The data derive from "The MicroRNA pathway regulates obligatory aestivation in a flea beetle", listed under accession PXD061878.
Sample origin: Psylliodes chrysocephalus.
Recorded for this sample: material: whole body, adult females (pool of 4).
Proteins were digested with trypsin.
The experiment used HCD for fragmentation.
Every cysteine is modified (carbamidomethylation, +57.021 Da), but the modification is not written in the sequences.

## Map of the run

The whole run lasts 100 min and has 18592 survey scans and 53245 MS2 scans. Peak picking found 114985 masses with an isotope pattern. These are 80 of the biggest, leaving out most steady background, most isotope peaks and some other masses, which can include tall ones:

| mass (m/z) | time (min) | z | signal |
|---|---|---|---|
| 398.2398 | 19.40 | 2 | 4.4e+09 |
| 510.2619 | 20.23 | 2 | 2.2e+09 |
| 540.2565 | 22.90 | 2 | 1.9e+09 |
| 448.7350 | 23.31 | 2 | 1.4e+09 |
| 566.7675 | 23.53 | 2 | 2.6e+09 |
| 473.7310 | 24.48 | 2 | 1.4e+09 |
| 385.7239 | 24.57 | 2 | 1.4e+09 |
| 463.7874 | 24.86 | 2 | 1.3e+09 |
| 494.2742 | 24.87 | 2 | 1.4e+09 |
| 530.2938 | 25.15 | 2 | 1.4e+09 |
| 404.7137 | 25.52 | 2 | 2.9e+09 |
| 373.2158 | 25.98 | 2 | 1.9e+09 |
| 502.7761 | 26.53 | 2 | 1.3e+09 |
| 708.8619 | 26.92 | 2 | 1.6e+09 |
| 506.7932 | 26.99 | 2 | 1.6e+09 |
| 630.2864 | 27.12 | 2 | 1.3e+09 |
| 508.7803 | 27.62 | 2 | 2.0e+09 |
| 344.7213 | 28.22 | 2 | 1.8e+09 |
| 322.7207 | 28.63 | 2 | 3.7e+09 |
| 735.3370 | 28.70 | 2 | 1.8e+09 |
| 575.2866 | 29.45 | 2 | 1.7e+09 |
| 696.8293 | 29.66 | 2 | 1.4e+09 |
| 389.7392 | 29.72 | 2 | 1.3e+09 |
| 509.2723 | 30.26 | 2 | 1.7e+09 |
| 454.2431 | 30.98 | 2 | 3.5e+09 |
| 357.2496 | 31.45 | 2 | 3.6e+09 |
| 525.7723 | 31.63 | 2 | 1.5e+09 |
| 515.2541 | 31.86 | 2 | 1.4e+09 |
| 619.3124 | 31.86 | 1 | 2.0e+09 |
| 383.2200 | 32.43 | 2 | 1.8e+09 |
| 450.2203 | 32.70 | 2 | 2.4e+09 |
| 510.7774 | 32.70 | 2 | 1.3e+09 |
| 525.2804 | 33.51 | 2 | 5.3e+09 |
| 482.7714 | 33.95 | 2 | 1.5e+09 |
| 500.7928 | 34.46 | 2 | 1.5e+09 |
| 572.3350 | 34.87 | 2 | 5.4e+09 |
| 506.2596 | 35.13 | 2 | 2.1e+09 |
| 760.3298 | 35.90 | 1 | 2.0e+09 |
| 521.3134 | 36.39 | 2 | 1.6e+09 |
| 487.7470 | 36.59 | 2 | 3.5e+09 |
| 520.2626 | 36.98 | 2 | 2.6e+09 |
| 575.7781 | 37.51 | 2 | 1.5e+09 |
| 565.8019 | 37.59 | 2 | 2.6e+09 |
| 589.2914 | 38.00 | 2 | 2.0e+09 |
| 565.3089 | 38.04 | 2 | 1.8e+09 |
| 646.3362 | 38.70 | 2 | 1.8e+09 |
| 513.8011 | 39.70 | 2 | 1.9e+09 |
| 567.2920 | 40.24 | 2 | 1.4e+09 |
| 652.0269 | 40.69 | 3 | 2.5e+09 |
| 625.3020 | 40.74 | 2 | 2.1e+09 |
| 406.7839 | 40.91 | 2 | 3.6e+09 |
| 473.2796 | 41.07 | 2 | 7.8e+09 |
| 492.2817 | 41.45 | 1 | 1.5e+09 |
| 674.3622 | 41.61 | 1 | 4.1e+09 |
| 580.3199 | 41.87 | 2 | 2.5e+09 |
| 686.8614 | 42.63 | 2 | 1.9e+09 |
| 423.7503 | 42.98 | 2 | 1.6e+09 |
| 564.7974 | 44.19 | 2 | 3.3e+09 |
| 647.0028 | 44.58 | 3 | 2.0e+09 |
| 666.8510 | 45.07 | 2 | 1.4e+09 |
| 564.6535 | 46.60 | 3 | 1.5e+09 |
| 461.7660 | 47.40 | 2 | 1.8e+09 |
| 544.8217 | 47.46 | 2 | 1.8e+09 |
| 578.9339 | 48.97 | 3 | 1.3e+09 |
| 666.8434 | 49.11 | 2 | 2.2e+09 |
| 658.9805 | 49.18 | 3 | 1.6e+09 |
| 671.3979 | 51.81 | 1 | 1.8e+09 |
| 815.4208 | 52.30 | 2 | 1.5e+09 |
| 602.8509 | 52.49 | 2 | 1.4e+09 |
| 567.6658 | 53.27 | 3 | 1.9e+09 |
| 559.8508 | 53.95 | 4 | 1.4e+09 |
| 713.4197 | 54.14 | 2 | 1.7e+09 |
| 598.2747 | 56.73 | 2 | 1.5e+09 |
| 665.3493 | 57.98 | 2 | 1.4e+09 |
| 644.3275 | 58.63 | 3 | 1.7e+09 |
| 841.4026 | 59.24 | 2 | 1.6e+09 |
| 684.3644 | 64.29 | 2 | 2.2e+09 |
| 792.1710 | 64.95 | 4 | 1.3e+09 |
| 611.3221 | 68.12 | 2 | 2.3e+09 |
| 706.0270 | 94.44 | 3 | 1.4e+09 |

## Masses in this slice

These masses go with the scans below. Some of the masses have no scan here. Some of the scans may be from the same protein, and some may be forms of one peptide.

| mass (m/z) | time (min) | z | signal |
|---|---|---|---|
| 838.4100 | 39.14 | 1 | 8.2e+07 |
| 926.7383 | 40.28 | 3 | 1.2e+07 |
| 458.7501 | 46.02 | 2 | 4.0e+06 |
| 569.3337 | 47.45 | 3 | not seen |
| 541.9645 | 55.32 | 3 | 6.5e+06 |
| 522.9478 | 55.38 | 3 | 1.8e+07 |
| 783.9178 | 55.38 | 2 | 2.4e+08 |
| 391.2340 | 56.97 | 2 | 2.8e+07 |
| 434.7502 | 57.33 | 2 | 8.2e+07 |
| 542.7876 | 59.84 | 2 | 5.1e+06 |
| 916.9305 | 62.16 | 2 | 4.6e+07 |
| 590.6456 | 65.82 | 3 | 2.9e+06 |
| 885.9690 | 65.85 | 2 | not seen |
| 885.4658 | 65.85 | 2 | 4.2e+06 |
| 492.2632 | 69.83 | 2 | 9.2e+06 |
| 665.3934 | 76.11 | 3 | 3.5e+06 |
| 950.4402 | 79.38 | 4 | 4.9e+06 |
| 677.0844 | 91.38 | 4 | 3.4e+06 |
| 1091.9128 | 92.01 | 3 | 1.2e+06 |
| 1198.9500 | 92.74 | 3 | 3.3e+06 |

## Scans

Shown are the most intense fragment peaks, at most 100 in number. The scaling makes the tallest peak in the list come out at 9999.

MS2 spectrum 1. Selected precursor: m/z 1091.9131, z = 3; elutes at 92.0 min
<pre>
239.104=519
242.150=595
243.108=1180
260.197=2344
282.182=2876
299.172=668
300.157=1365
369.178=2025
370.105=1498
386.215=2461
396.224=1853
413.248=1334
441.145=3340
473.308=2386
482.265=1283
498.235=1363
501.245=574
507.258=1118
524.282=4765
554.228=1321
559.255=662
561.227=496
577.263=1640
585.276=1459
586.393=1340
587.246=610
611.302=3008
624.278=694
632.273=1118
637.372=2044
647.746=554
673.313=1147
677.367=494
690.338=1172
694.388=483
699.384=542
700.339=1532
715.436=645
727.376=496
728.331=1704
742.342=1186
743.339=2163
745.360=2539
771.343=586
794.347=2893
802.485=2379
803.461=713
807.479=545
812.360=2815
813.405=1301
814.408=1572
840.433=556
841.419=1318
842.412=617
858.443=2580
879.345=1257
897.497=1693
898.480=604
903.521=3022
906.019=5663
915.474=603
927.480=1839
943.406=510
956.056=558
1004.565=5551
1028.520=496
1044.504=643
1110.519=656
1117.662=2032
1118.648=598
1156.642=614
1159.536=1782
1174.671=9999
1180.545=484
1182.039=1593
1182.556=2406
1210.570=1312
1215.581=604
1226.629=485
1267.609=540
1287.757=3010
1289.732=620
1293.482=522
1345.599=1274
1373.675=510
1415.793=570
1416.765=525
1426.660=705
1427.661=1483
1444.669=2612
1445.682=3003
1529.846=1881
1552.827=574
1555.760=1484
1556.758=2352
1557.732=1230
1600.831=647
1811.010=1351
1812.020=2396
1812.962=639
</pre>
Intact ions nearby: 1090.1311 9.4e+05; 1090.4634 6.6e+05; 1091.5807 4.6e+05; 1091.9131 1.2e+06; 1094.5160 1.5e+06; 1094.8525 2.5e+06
Matches: {"LADMSNLLGEDWVP[Oxidation]LANQLGLTTSEINVIK picked at isotope +3": 0.65, "LADMSNLLGEDW[Oxidation]VPLANQLGLTTSEINVIK picked at isotope +3": 0.25}
Protein: Ankyrin-2 (PSYICH_LOCUS9290, A0A9P0CU19)
Assignments (top candidate): {"260.20": "y2", "299.17": "internal LAN", "300.16": "b3", "473.31": "y4", "586.39": "y5", "632.27": "b6", "715.44": "y6", "728.33": "b7-NH3", "745.36": "b7", "840.43": "b8-H2O", "841.42": "b8-NH3", "858.44": "b8", "903.52": "y8", "915.47": "b9", "1004.57": "y9", "1044.50": "b10", "1117.66": "y10", "1159.54": "b11", "1174.67": "y11", "1287.76": "y12", "1345.60": "b12", "1426.66": "b13-H2O", "1427.66": "b13-NH3", "1444.67": "b13", "1445.68": "b13 M+1", "1529.85": "y14", "1557.73": "b14"}

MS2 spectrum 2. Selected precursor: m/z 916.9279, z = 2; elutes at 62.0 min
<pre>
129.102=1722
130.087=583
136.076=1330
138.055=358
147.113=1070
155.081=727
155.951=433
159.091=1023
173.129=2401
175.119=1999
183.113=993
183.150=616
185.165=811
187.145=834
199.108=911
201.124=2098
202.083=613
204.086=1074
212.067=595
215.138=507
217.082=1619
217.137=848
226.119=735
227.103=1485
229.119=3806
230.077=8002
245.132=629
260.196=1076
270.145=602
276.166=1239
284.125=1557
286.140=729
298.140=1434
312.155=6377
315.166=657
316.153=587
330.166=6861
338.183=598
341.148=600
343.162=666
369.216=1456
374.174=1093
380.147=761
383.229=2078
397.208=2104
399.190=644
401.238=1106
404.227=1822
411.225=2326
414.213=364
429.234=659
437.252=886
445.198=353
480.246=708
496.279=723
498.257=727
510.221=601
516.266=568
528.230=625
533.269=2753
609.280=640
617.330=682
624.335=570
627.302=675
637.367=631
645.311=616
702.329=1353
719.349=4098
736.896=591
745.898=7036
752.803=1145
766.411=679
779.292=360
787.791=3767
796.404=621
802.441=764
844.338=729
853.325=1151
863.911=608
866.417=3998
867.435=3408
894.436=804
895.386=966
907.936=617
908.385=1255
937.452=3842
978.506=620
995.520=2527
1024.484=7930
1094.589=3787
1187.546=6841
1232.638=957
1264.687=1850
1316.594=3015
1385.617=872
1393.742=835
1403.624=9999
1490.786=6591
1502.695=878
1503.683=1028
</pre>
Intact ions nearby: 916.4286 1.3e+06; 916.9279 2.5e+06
Matches: no confident match

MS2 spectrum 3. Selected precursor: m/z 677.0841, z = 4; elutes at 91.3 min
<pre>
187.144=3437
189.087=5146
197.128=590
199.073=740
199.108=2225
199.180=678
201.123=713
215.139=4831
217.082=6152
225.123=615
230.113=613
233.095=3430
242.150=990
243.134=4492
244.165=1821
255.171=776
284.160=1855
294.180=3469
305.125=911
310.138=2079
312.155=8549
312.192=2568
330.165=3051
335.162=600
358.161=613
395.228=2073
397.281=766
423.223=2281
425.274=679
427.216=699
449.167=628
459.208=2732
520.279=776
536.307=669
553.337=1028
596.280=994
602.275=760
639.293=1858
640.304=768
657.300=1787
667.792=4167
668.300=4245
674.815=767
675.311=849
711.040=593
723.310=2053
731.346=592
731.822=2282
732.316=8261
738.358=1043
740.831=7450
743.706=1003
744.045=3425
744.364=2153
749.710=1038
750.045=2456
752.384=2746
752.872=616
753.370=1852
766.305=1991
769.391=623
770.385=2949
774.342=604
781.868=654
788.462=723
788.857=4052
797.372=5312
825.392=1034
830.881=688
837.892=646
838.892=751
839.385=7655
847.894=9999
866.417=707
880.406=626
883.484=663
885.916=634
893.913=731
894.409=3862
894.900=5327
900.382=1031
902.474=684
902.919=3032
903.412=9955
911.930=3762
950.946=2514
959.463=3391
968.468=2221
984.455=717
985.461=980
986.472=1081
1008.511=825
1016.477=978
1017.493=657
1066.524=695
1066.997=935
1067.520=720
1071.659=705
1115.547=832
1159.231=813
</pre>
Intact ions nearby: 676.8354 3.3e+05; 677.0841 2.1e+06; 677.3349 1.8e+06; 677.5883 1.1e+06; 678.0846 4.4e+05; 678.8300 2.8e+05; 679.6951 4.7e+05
Matches: no reliable match

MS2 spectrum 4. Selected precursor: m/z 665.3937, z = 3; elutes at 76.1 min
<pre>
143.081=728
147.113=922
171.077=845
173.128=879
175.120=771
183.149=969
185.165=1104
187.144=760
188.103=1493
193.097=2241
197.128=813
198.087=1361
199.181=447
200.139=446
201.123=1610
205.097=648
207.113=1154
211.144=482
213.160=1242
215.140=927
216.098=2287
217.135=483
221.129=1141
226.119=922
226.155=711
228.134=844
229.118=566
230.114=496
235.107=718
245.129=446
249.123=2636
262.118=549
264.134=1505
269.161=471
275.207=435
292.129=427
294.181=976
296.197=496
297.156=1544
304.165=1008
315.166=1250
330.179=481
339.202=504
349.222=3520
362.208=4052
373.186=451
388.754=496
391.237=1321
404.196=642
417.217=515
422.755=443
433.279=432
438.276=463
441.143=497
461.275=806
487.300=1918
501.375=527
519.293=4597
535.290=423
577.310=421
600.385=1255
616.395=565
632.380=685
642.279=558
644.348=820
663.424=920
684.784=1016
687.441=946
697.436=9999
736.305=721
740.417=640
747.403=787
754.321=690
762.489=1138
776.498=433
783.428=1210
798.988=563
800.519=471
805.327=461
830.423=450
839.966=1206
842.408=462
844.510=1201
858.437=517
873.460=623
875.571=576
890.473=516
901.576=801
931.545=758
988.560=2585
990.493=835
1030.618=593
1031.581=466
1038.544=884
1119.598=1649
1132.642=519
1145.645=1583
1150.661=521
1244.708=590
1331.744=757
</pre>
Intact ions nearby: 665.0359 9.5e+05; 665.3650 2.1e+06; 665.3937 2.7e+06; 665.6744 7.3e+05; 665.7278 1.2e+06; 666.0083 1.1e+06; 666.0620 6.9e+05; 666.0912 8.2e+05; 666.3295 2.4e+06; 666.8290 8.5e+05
Matches: {"VPKPLQVLMGSFPIAQLR": 0.99}
Protein: Guanine nucleotide-binding protein-like 1 (PSYICH_LOCUS3192, A0A9P0CLZ7)
Assignments: {"175.12": "y1", "197.13": "b2", "292.13": "internal GSF", "339.20": "internal PLQ", "349.22": "y6++", "422.76": "y7++", "487.30": "y4", "600.39": "y5", "663.42": "b6", "697.44": "y6", "762.49": "b7", "844.51": "y7", "875.57": "b8", "931.55": "y8", "988.56": "y9", "1119.60": "y10", "1150.66": "b11", "1331.74": "y12"}

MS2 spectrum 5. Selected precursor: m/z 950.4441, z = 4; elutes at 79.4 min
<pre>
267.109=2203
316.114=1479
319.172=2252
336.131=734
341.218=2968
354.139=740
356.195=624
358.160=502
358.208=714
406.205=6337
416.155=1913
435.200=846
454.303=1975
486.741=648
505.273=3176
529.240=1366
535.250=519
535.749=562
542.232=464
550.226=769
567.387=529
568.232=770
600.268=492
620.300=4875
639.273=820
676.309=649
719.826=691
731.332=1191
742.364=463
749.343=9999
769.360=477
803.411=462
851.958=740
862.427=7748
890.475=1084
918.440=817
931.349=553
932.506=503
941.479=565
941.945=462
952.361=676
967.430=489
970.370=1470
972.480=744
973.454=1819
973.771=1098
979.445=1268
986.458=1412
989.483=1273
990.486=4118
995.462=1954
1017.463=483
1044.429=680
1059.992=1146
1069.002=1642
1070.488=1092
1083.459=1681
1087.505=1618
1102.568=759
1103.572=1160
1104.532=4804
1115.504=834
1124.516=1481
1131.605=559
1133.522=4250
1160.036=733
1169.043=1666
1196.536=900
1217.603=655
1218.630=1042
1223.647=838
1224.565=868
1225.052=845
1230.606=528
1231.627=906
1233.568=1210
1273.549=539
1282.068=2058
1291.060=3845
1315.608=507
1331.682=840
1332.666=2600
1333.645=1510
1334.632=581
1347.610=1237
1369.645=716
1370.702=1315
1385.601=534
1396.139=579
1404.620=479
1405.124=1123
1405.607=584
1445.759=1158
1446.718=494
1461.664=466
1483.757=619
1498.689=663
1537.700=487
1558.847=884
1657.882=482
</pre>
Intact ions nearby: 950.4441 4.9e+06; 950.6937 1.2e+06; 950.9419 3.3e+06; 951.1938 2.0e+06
Matches: {"EHSVDASEDILNQVLHDSFEAEDLNQLEDVSSGR picked at isotope +1": 0.98}
Protein: Ankyrin-2 (PSYICH_LOCUS9290, A0A9P0CU19)
Assignments: {"267.11": "b2", "316.11": "internal AED", "319.17": "y3", "336.13": "b3-H2O", "341.22": "internal ILN", "354.14": "b3", "356.20": "internal LNQ", "358.16": "internal EDI", "406.21": "y4", "435.20": "b4-H2O", "486.74": "y9-H2O++", "505.27": "y5", "542.23": "b10++", "550.23": "b5-H2O", "568.23": "b5", "620.30": "y6", "639.27": "b6", "719.83": "b13++", "749.34": "y7", "769.36": "b14++", "862.43": "y8", "952.36": "b9-H2O", "970.37": "b9", "972.48": "y9-H2O", "973.45": "y9-NH3", "979.45": "b26+++", "986.46": "b18-H2O++", "990.49": "y9", "995.46": "b18++", "1059.99": "b19-H2O++", "1069.00": "b19++", "1083.46": "b10", "1087.51": "y10-NH3", "1104.53": "y10", "1124.52": "b20-H2O++", "1133.52": "b20++", "1160.04": "b21-H2O++", "1169.04": "b21++", "1196.54": "b11", "1217.60": "y11", "1225.05": "b22-NH3++", "1233.57": "b22++", "1282.07": "b23-H2O++", "1291.06": "b23++", "1315.61": "y12-NH3", "1347.61": "b24++", "1404.62": "b25++", "1405.12": "b25++ M+1", "1537.70": "b14"}

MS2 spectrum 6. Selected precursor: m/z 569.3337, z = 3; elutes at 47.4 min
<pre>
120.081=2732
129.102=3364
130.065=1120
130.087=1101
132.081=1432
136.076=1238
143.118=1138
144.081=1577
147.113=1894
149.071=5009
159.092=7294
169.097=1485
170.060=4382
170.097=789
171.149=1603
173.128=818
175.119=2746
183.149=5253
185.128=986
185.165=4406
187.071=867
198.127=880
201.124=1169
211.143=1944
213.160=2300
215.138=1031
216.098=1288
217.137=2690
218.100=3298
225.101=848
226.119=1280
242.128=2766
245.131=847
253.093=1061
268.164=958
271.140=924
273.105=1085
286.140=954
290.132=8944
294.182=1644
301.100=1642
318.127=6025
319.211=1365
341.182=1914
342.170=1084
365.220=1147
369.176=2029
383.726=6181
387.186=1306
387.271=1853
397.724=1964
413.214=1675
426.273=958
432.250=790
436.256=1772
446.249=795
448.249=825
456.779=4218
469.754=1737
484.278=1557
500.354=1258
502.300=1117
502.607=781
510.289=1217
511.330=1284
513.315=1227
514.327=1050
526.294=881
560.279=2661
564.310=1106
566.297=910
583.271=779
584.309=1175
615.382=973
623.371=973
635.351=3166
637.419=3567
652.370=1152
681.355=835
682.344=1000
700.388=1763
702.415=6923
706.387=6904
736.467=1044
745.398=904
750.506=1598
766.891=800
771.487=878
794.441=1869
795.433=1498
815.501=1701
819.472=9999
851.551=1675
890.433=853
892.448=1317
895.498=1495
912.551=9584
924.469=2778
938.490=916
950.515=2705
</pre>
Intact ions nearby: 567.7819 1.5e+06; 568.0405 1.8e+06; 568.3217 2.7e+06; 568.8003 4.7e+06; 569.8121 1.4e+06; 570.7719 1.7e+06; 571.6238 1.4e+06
Matches: {"DKKPDPIPISIDVIR": 0.99}
Protein: Ankyrin-2 (PSYICH_LOCUS9290, A0A9P0CU19)
Assignments: {"175.12": "y1", "226.12": "b2-H2O", "341.18": "b6++", "387.27": "y3", "397.72": "b7++", "446.25": "b8++", "456.78": "y8++", "502.30": "y4", "566.30": "b5-H2O", "584.31": "b5", "615.38": "y5", "681.36": "b6", "702.42": "y6", "794.44": "b7", "815.50": "y7", "912.55": "y8"}

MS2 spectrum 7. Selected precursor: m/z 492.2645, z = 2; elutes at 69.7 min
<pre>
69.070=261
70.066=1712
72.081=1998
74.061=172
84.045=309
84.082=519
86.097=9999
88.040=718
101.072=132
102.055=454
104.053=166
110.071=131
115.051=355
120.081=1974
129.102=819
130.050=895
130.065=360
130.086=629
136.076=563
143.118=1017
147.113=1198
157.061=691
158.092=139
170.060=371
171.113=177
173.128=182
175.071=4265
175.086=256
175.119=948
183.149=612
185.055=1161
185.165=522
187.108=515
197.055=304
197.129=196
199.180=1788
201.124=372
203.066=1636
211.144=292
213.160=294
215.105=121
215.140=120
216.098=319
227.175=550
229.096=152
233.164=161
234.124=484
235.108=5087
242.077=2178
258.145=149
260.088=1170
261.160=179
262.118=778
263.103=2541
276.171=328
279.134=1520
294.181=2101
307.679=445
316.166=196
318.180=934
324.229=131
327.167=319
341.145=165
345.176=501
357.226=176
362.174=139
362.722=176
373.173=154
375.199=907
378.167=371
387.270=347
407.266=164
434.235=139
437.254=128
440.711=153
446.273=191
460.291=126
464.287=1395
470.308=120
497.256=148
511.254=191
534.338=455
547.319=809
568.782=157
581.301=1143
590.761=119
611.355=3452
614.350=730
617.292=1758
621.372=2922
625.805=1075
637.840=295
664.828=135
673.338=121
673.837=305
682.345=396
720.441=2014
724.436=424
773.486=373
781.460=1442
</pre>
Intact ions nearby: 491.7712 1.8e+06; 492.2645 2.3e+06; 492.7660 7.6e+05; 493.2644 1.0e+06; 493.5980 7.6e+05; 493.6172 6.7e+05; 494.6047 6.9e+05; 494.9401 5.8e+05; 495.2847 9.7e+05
Matches: {"DSGIFGIFK": 0.50, "DSGLFGIFK": 0.50}
Protein: Ankyrin-2 (PSYICH_LOCUS9290, A0A9P0CU19)
Assignments (top candidate): {"84.08": "imm. K-NH3", "86.10": "imm. L/I", "88.04": "a1", "120.08": "imm. F", "129.10": "y1-H2O", "130.09": "y1-NH3", "143.12": "internal GI-CO", "147.11": "y1", "171.11": "internal GI", "175.07": "a2", "185.06": "b2-H2O", "203.07": "b2", "233.16": "internal IF-CO", "242.08": "b3-H2O", "258.15": "internal SGI", "260.09": "b3", "261.16": "internal IF", "276.17": "y2-H2O", "294.18": "y2", "318.18": "internal GIF", "345.18": "a4", "362.72": "y6++", "373.17": "b4", "407.27": "y3", "446.27": "y4-H2O", "464.29": "y4", "611.36": "y5", "724.44": "y6", "781.46": "y7"}

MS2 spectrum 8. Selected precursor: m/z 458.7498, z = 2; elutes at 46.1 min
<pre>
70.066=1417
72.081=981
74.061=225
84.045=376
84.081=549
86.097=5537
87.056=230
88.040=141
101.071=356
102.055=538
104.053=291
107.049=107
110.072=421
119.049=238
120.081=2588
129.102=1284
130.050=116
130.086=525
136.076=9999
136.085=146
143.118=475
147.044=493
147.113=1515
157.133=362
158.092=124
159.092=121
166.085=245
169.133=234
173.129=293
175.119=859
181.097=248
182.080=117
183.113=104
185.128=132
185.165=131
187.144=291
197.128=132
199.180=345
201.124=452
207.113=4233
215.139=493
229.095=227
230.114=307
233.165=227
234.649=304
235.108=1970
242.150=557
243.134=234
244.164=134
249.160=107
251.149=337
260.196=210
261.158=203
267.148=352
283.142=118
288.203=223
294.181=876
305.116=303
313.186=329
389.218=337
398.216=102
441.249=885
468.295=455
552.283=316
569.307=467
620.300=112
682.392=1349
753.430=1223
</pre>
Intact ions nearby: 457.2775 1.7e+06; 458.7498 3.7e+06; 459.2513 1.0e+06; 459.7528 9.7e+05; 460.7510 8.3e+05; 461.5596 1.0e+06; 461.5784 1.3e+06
Matches: {"YALQFFK": 0.99}
Protein: Guanine nucleotide-binding protein-like 1 (PSYICH_LOCUS3192, A0A9P0CLZ7)
Assignments: {"84.05": "imm. Q-NH3", "84.08": "imm. K-NH3", "86.10": "imm. L/I", "101.07": "imm. Q", "120.08": "imm. F", "129.10": "y1-H2O", "130.09": "y1-NH3", "136.08": "imm. Y", "147.11": "y1", "157.13": "internal AL-CO", "185.13": "internal AL", "207.11": "a2", "235.11": "b2", "242.15": "internal LQ", "294.18": "y2", "313.19": "internal ALQ", "389.22": "internal LQF", "441.25": "y3", "552.28": "y4-NH3", "569.31": "y4", "682.39": "y5", "753.43": "y6"}

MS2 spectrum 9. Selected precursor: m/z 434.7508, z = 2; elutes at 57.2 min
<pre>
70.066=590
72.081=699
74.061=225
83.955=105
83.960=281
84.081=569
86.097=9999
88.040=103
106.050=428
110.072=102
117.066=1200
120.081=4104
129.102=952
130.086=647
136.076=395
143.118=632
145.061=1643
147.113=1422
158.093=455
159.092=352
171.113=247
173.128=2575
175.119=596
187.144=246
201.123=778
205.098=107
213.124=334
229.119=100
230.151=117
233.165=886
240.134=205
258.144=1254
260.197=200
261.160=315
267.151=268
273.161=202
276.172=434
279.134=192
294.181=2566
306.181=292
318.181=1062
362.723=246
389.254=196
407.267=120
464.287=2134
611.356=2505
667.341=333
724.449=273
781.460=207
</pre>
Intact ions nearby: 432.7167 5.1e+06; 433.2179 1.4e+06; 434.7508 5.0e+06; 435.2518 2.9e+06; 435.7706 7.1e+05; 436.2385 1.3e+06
Matches: {"SGLFGIFK": 0.50, "SGIFGIFK": 0.50}
Protein: Ankyrin-2 (PSYICH_LOCUS9290, A0A9P0CU19)
Assignments (top candidate): {"84.08": "imm. K-NH3", "86.10": "imm. L/I", "117.07": "a2", "120.08": "imm. F", "129.10": "y1-H2O", "130.09": "y1-NH3", "143.12": "internal GL-CO", "145.06": "b2", "147.11": "y1", "171.11": "internal GL", "205.10": "internal FG", "230.15": "a3", "233.17": "internal LF-CO", "240.13": "b3-H2O", "258.14": "b3", "261.16": "internal LF", "276.17": "y2-H2O", "294.18": "y2", "306.18": "y5++", "318.18": "internal GLF", "362.72": "y6++", "389.25": "y3-H2O", "407.27": "y3", "464.29": "y4", "611.36": "y5", "781.46": "y7"}

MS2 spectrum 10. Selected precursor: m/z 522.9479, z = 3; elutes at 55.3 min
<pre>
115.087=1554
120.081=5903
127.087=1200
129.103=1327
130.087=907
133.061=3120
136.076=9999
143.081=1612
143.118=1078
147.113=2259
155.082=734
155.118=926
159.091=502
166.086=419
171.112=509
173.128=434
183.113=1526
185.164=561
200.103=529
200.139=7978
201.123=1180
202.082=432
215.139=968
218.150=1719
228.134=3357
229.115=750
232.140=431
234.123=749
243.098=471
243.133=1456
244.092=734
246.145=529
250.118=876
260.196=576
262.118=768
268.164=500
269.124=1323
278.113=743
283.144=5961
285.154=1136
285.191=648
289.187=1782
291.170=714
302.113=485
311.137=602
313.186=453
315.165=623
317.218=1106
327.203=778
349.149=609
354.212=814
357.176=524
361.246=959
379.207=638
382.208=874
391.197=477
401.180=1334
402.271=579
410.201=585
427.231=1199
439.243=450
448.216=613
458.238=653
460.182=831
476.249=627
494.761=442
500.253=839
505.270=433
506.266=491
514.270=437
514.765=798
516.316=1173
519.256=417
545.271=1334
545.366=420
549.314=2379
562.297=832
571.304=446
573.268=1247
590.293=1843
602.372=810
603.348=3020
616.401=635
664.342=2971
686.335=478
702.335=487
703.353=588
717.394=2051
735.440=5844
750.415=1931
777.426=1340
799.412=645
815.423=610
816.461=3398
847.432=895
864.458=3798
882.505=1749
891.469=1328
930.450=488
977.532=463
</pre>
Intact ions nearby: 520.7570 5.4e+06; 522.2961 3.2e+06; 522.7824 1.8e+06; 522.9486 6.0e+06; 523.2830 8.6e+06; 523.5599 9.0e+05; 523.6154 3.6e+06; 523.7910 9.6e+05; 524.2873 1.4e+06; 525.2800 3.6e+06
Matches: {"AAGLNYINFSNIAAK": 0.99}
Protein: Protein stunted-like (PSYICH_LOCUS6275, A0A9P0CRP8)
Assignments: {"115.09": "a2", "120.08": "imm. F", "129.10": "y1-H2O", "130.09": "y1-NH3", "136.08": "imm. Y", "143.08": "b2", "147.11": "y1", "200.10": "b3", "200.14": "y2-H2O", "201.12": "y2-NH3", "218.15": "y2", "285.15": "internal GLN", "285.19": "a4", "289.19": "y3", "313.19": "b4", "315.17": "internal SNI", "349.15": "internal NFS", "391.20": "internal LNY", "402.27": "y4", "410.20": "b5-NH3", "427.23": "b5", "448.22": "internal GLNY", "516.32": "y5", "562.30": "y10-NH3++", "573.27": "b6-NH3", "590.29": "b6", "603.35": "y6", "750.42": "y7", "799.41": "b8-H2O", "847.43": "y8-NH3", "864.46": "y8", "977.53": "y9"}
Likely also present: NLVDWVVAK (2+, m/z 522.30): b2 228.13, y3 317.22, b3 327.20, y6 717.39, y7 816.46

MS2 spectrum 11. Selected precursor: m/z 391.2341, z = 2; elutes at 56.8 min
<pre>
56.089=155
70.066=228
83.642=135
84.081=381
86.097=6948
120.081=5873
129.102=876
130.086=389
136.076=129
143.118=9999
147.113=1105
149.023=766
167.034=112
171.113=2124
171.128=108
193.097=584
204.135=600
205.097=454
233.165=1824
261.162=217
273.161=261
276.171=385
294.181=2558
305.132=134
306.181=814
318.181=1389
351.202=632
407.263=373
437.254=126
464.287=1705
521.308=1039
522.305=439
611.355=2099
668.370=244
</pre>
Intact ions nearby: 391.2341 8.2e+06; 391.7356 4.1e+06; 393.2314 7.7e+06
Matches: {"GLFGIFK": 0.40, "GIFGIFK": 0.40}
Protein: Ankyrin-2 (PSYICH_LOCUS9290, A0A9P0CU19), if the peptide is right
Assignments (top candidate): {"84.08": "imm. K-NH3", "86.10": "imm. L/I", "120.08": "imm. F", "129.10": "y1-H2O", "130.09": "y1-NH3", "143.12": "a2", "147.11": "y1", "171.11": "b2", "205.10": "internal FG", "233.17": "internal LF-CO", "261.16": "internal LF", "276.17": "y2-H2O", "294.18": "y2", "306.18": "y5++", "318.18": "b3", "407.26": "y3", "464.29": "y4", "611.36": "y5"}

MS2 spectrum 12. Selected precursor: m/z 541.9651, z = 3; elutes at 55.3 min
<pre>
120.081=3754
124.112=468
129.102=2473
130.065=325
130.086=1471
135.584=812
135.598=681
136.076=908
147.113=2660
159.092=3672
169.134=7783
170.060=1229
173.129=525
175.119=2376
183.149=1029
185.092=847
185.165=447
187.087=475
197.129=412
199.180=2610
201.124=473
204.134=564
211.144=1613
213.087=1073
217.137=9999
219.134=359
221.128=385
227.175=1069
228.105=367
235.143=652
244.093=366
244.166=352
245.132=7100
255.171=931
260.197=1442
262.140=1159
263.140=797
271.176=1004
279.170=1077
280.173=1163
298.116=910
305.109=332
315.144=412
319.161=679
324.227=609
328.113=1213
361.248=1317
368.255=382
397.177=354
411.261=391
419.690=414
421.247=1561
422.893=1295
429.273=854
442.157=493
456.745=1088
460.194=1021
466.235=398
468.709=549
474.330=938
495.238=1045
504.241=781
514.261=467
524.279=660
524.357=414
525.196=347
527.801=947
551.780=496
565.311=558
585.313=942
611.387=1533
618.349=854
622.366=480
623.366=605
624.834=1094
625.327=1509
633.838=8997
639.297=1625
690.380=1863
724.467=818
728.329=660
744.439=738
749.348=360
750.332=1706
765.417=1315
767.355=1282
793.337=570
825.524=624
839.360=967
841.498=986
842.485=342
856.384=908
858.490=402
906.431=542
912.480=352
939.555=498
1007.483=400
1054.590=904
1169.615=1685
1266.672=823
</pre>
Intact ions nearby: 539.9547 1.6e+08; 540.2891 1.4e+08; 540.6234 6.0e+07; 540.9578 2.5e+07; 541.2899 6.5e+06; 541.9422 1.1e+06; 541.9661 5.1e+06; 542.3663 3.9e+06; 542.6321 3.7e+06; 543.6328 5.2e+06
Matches: {"LMLPDDNTLHLTLK": 0.99}
Protein: FAS-associated factor 1 (PSYICH_LOCUS13245, A0A9P0D838)
Assignments: {"129.10": "y1-H2O", "130.09": "y1-NH3", "147.11": "y1", "217.14": "a2", "245.13": "b2", "260.20": "y2", "328.11": "internal PDD", "361.25": "y3", "422.89": "y11+++", "442.16": "internal PDDN", "474.33": "y4", "527.80": "y9++", "585.31": "y10++", "611.39": "y5", "624.83": "y11-H2O++", "625.33": "y11-NH3++", "633.84": "y11++", "690.38": "y12++", "724.47": "y6", "825.52": "y7", "939.56": "y8", "1054.59": "y9", "1169.62": "y10", "1266.67": "y11"}

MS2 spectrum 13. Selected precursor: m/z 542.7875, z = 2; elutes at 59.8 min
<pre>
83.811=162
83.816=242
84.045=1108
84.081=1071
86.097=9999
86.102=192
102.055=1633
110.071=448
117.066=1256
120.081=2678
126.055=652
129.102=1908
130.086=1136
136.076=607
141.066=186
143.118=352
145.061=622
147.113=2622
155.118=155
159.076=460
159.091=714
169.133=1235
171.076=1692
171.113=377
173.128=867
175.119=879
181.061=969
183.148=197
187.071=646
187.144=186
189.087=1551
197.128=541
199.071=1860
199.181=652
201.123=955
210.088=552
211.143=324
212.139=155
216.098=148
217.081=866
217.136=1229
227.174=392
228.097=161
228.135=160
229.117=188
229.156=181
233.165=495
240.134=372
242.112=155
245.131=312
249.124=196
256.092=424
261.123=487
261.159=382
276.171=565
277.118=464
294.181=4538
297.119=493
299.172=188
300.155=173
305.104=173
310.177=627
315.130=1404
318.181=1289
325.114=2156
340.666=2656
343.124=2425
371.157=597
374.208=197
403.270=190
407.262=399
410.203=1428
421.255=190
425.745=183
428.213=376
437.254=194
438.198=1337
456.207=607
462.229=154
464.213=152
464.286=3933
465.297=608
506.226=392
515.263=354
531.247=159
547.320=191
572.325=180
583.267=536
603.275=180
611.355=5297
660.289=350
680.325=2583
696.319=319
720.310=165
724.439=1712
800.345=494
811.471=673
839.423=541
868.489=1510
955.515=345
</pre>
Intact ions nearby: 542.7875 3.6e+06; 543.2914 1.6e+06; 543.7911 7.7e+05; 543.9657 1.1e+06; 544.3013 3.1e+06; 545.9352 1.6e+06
Matches: {"ESGSLFGIFK": 0.99}
Protein: Ankyrin-2 (PSYICH_LOCUS9290, A0A9P0CU19)
Assignments: {"84.05": "imm. E-H2O", "84.08": "imm. K-NH3", "86.10": "imm. L/I", "102.06": "a1", "117.07": "internal SG-CO", "120.08": "imm. F", "129.10": "y1-H2O", "130.09": "y1-NH3", "143.12": "internal GI-CO", "145.06": "internal SG", "147.11": "y1", "171.11": "internal GI", "173.13": "internal SL-CO", "189.09": "a2", "199.07": "b2-H2O", "201.12": "internal SL", "217.08": "b2", "233.17": "internal LF-CO", "256.09": "b3-H2O", "261.16": "internal LF", "276.17": "y2-H2O", "294.18": "y2", "318.18": "internal LFG", "343.12": "b4-H2O", "407.26": "y3", "425.75": "y8-H2O++", "456.21": "b5-H2O", "464.29": "y4", "603.28": "b6-H2O", "611.36": "y5", "660.29": "b7-H2O", "724.44": "y6", "811.47": "y7", "868.49": "y8", "955.52": "y9"}

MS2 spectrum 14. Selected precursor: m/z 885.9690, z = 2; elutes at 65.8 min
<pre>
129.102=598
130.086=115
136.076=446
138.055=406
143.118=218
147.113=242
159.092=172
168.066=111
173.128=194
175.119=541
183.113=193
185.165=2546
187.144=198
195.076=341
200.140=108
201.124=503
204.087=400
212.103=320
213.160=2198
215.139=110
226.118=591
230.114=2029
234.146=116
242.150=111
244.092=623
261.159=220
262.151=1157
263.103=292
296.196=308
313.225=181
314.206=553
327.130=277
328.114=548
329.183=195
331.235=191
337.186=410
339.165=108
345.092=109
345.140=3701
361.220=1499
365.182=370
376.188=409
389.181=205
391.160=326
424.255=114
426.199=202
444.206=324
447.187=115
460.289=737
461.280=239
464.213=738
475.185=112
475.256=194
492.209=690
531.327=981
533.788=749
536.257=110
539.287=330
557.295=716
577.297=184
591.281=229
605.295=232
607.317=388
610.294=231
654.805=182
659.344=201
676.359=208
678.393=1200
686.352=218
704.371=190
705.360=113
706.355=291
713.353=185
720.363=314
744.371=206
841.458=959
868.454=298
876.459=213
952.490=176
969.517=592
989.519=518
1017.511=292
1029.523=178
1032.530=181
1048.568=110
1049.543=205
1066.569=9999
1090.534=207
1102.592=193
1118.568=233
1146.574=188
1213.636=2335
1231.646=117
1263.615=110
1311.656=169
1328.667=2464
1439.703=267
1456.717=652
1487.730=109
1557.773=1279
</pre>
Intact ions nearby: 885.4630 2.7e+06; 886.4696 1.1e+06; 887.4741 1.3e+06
Matches: {"IVTQDFPQYFAVVSR picked at isotope +1": 0.99}
Protein: Ankyrin-2 (PSYICH_LOCUS9290, A0A9P0CU19)
Assignments: {"136.08": "imm. Y", "173.13": "internal VT-CO", "175.12": "y1", "183.11": "internal VT-H2O", "185.17": "a2", "201.12": "internal VT", "212.10": "internal TQ-H2O", "213.16": "b2", "226.12": "internal PQ", "230.11": "internal TQ", "244.09": "internal QD", "262.15": "y2", "263.10": "internal DF", "296.20": "b3-H2O", "314.21": "b3", "327.13": "internal TQD-H2O", "329.18": "internal VTQ", "345.14": "internal TQD", "361.22": "y3", "389.18": "internal PQY", "391.16": "internal QDF", "424.26": "b4-H2O", "460.29": "y4", "492.21": "internal TQDF", "531.33": "y5", "533.79": "y9++", "539.29": "b5-H2O", "557.30": "b5", "607.32": "y10++", "678.39": "y6", "686.35": "b6-H2O", "704.37": "b6", "706.36": "internal PQYFAV", "841.46": "y7", "876.46": "parent-H2O++", "952.49": "y8-NH3", "969.52": "y8", "1048.57": "y9-H2O", "1049.54": "y9-NH3", "1066.57": "y9", "1213.64": "y10", "1328.67": "y11", "1439.70": "y12-NH3", "1456.72": "y12", "1557.77": "y13"}

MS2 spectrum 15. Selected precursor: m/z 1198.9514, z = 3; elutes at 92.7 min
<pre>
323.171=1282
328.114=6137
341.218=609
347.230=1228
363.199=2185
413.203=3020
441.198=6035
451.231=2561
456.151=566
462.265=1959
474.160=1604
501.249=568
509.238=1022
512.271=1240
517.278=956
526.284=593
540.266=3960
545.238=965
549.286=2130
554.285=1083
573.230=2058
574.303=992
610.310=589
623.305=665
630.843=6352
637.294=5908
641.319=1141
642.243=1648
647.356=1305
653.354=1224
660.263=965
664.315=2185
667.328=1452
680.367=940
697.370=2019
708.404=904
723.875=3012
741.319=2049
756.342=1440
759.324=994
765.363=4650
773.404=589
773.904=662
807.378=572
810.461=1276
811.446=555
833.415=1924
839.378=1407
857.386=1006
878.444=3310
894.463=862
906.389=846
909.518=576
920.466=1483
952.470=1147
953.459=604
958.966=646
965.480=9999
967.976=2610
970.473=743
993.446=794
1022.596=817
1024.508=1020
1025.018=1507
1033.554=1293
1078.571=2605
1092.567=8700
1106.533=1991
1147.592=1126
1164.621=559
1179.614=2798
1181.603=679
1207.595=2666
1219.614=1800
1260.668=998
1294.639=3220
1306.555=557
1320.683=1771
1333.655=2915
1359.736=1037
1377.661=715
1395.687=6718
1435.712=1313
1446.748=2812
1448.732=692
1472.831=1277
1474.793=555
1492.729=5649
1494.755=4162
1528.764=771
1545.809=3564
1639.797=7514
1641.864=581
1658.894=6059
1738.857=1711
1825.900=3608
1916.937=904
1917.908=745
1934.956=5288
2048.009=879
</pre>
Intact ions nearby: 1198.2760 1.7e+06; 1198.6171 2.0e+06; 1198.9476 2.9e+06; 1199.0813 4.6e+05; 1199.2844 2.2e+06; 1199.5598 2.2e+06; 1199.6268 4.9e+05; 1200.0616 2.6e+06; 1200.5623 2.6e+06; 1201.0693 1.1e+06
Matches: {"GEPPQQPVCILNIVLPDDIVTDTISLTDSDSLK picked at isotope +2": 0.99}
Protein: Ankyrin-2 (PSYICH_LOCUS9290, A0A9P0CU19)
Assignments: {"323.17": "internal PPQ", "328.11": "internal PDD", "341.22": "internal ILN", "347.23": "y3", "441.20": "internal LPDD", "451.23": "internal PPQQ", "501.25": "internal CILN", "509.24": "b5", "540.27": "internal PDDIV", "549.29": "y5", "637.29": "b6", "641.32": "internal PDDIVT", "647.36": "internal PPQQPV", "664.32": "y6", "697.37": "internal PVCILN", "765.36": "y7", "833.42": "b8", "878.44": "y8", "958.97": "y18-H2O++", "965.48": "y9", "967.98": "y18++", "993.45": "b9", "1078.57": "y10", "1106.53": "b10", "1179.61": "y11", "1219.61": "b11", "1294.64": "y12", "1333.66": "b12", "1395.69": "y13", "1446.75": "b13", "1494.76": "y14", "1545.81": "b14", "1641.86": "b15-NH3", "1658.89": "b15", "1916.94": "y18-H2O", "1917.91": "y18-NH3", "1934.96": "y18"}

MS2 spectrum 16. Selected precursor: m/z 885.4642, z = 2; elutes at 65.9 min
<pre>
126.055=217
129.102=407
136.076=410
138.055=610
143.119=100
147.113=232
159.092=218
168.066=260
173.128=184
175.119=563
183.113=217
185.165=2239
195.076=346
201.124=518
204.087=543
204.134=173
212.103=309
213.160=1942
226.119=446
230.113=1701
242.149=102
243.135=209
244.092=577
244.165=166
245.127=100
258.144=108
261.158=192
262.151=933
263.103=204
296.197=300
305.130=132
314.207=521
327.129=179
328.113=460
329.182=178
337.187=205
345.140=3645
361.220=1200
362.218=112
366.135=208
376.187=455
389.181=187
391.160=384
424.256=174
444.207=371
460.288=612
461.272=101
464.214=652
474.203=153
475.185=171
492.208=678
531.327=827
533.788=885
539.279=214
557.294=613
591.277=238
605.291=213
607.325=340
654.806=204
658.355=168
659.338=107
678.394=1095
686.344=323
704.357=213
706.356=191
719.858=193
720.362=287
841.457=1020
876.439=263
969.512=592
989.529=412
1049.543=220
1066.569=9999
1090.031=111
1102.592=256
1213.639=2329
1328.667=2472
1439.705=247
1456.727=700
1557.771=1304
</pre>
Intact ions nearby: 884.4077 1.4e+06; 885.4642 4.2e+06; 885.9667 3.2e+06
Matches: {"IVTQDFPQYFAVVSR": 0.99}
Protein: Ankyrin-2 (PSYICH_LOCUS9290, A0A9P0CU19)
Assignments: {"136.08": "imm. Y", "173.13": "internal VT-CO", "175.12": "y1", "183.11": "internal VT-H2O", "185.17": "a2", "201.12": "internal VT", "212.10": "internal TQ-H2O", "213.16": "b2", "226.12": "internal PQ", "230.11": "internal TQ", "244.09": "internal QD", "245.13": "y2-NH3", "262.15": "y2", "263.10": "internal DF", "296.20": "b3-H2O", "314.21": "b3", "327.13": "internal TQD-H2O", "329.18": "internal VTQ", "345.14": "internal TQD", "361.22": "y3", "389.18": "internal PQY", "391.16": "internal QDF", "424.26": "b4-H2O", "444.21": "internal VTQD", "460.29": "y4", "492.21": "internal TQDF", "531.33": "y5", "533.79": "y9++", "539.28": "b5-H2O", "557.29": "b5", "607.33": "y10++", "678.39": "y6", "704.36": "b6", "706.36": "internal PQYFAV", "719.86": "y12-H2O++", "720.36": "y12-H2O++ M+1", "841.46": "y7", "969.51": "y8", "1049.54": "y9-NH3", "1066.57": "y9", "1213.64": "y10", "1328.67": "y11", "1439.71": "y12-NH3", "1456.73": "y12", "1557.77": "y13"}

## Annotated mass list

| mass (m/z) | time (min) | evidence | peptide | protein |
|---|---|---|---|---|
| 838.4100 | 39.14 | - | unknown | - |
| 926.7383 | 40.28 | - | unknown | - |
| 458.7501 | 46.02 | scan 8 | YALQFFK | Guanine nucleotide-binding protein-like 1 (A0A9P0CLZ7) |
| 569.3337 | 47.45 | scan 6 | DKKPDPIPISIDVIR | Ankyrin-2 (A0A9P0CU19) |
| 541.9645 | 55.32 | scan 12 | LMLPDDNTLHLTLK | FAS-associated factor 1 (A0A9P0D838) |
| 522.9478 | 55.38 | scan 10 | AAGLNYINFSNIAAK | Protein stunted-like (A0A9P0CRP8) |
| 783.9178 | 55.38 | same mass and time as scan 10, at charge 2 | AAGLNYINFSNIAAK | Protein stunted-like (A0A9P0CRP8) |
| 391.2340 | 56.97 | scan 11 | GLFGIFK (only a guess) | Ankyrin-2 (A0A9P0CU19), if the peptide is right |
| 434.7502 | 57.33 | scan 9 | SGLFGIFK (I or L uncertain) | Ankyrin-2 (A0A9P0CU19) |
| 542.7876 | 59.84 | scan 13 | ESGSLFGIFK | Ankyrin-2 (A0A9P0CU19) |
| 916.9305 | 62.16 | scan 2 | unknown | - |
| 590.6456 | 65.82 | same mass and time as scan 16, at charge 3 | IVTQDFPQYFAVVSR | Ankyrin-2 (A0A9P0CU19) |
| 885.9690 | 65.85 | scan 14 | IVTQDFPQYFAVVSR picked at isotope +1 | Ankyrin-2 (A0A9P0CU19) |
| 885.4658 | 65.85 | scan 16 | IVTQDFPQYFAVVSR | Ankyrin-2 (A0A9P0CU19) |
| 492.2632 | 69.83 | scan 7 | DSGIFGIFK (I or L uncertain) | Ankyrin-2 (A0A9P0CU19) |
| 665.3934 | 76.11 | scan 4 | VPKPLQVLMGSFPIAQLR | Guanine nucleotide-binding protein-like 1 (A0A9P0CLZ7) |
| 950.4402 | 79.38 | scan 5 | EHSVDASEDILNQVLHDSFEAEDLNQLEDVSSGR picked at isotope +1 | Ankyrin-2 (A0A9P0CU19) |
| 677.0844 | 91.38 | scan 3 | unknown | - |
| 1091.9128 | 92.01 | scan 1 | LADMSNLLGEDWVP[Oxidation]LANQLGLTTSEINVIK picked at isotope +3 (site uncertain) | Ankyrin-2 (A0A9P0CU19) |
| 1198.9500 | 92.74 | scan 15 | GEPPQQPVCILNIVLPDDIVTDTISLTDSDSLK picked at isotope +2 | Ankyrin-2 (A0A9P0CU19) |

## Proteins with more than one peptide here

- Scans 1, 5, 6, 7, 9, 13, 14, 15 and 16: 8 peptides of Ankyrin-2 (PSYICH_LOCUS9290, A0A9P0CU19). These scans cover residues 1032-1065, 1069-1083, 1366-1398, 1416-1445, 2336-2350, 2558-2567 and 2655-2663 of its 8567 residues. Scan 11 may belong here too.
- Scans 4 and 8: 2 peptides of Guanine nucleotide-binding protein-like 1 (PSYICH_LOCUS3192, A0A9P0CLZ7). These scans cover residues 67-73 and 397-414 of its 577 residues.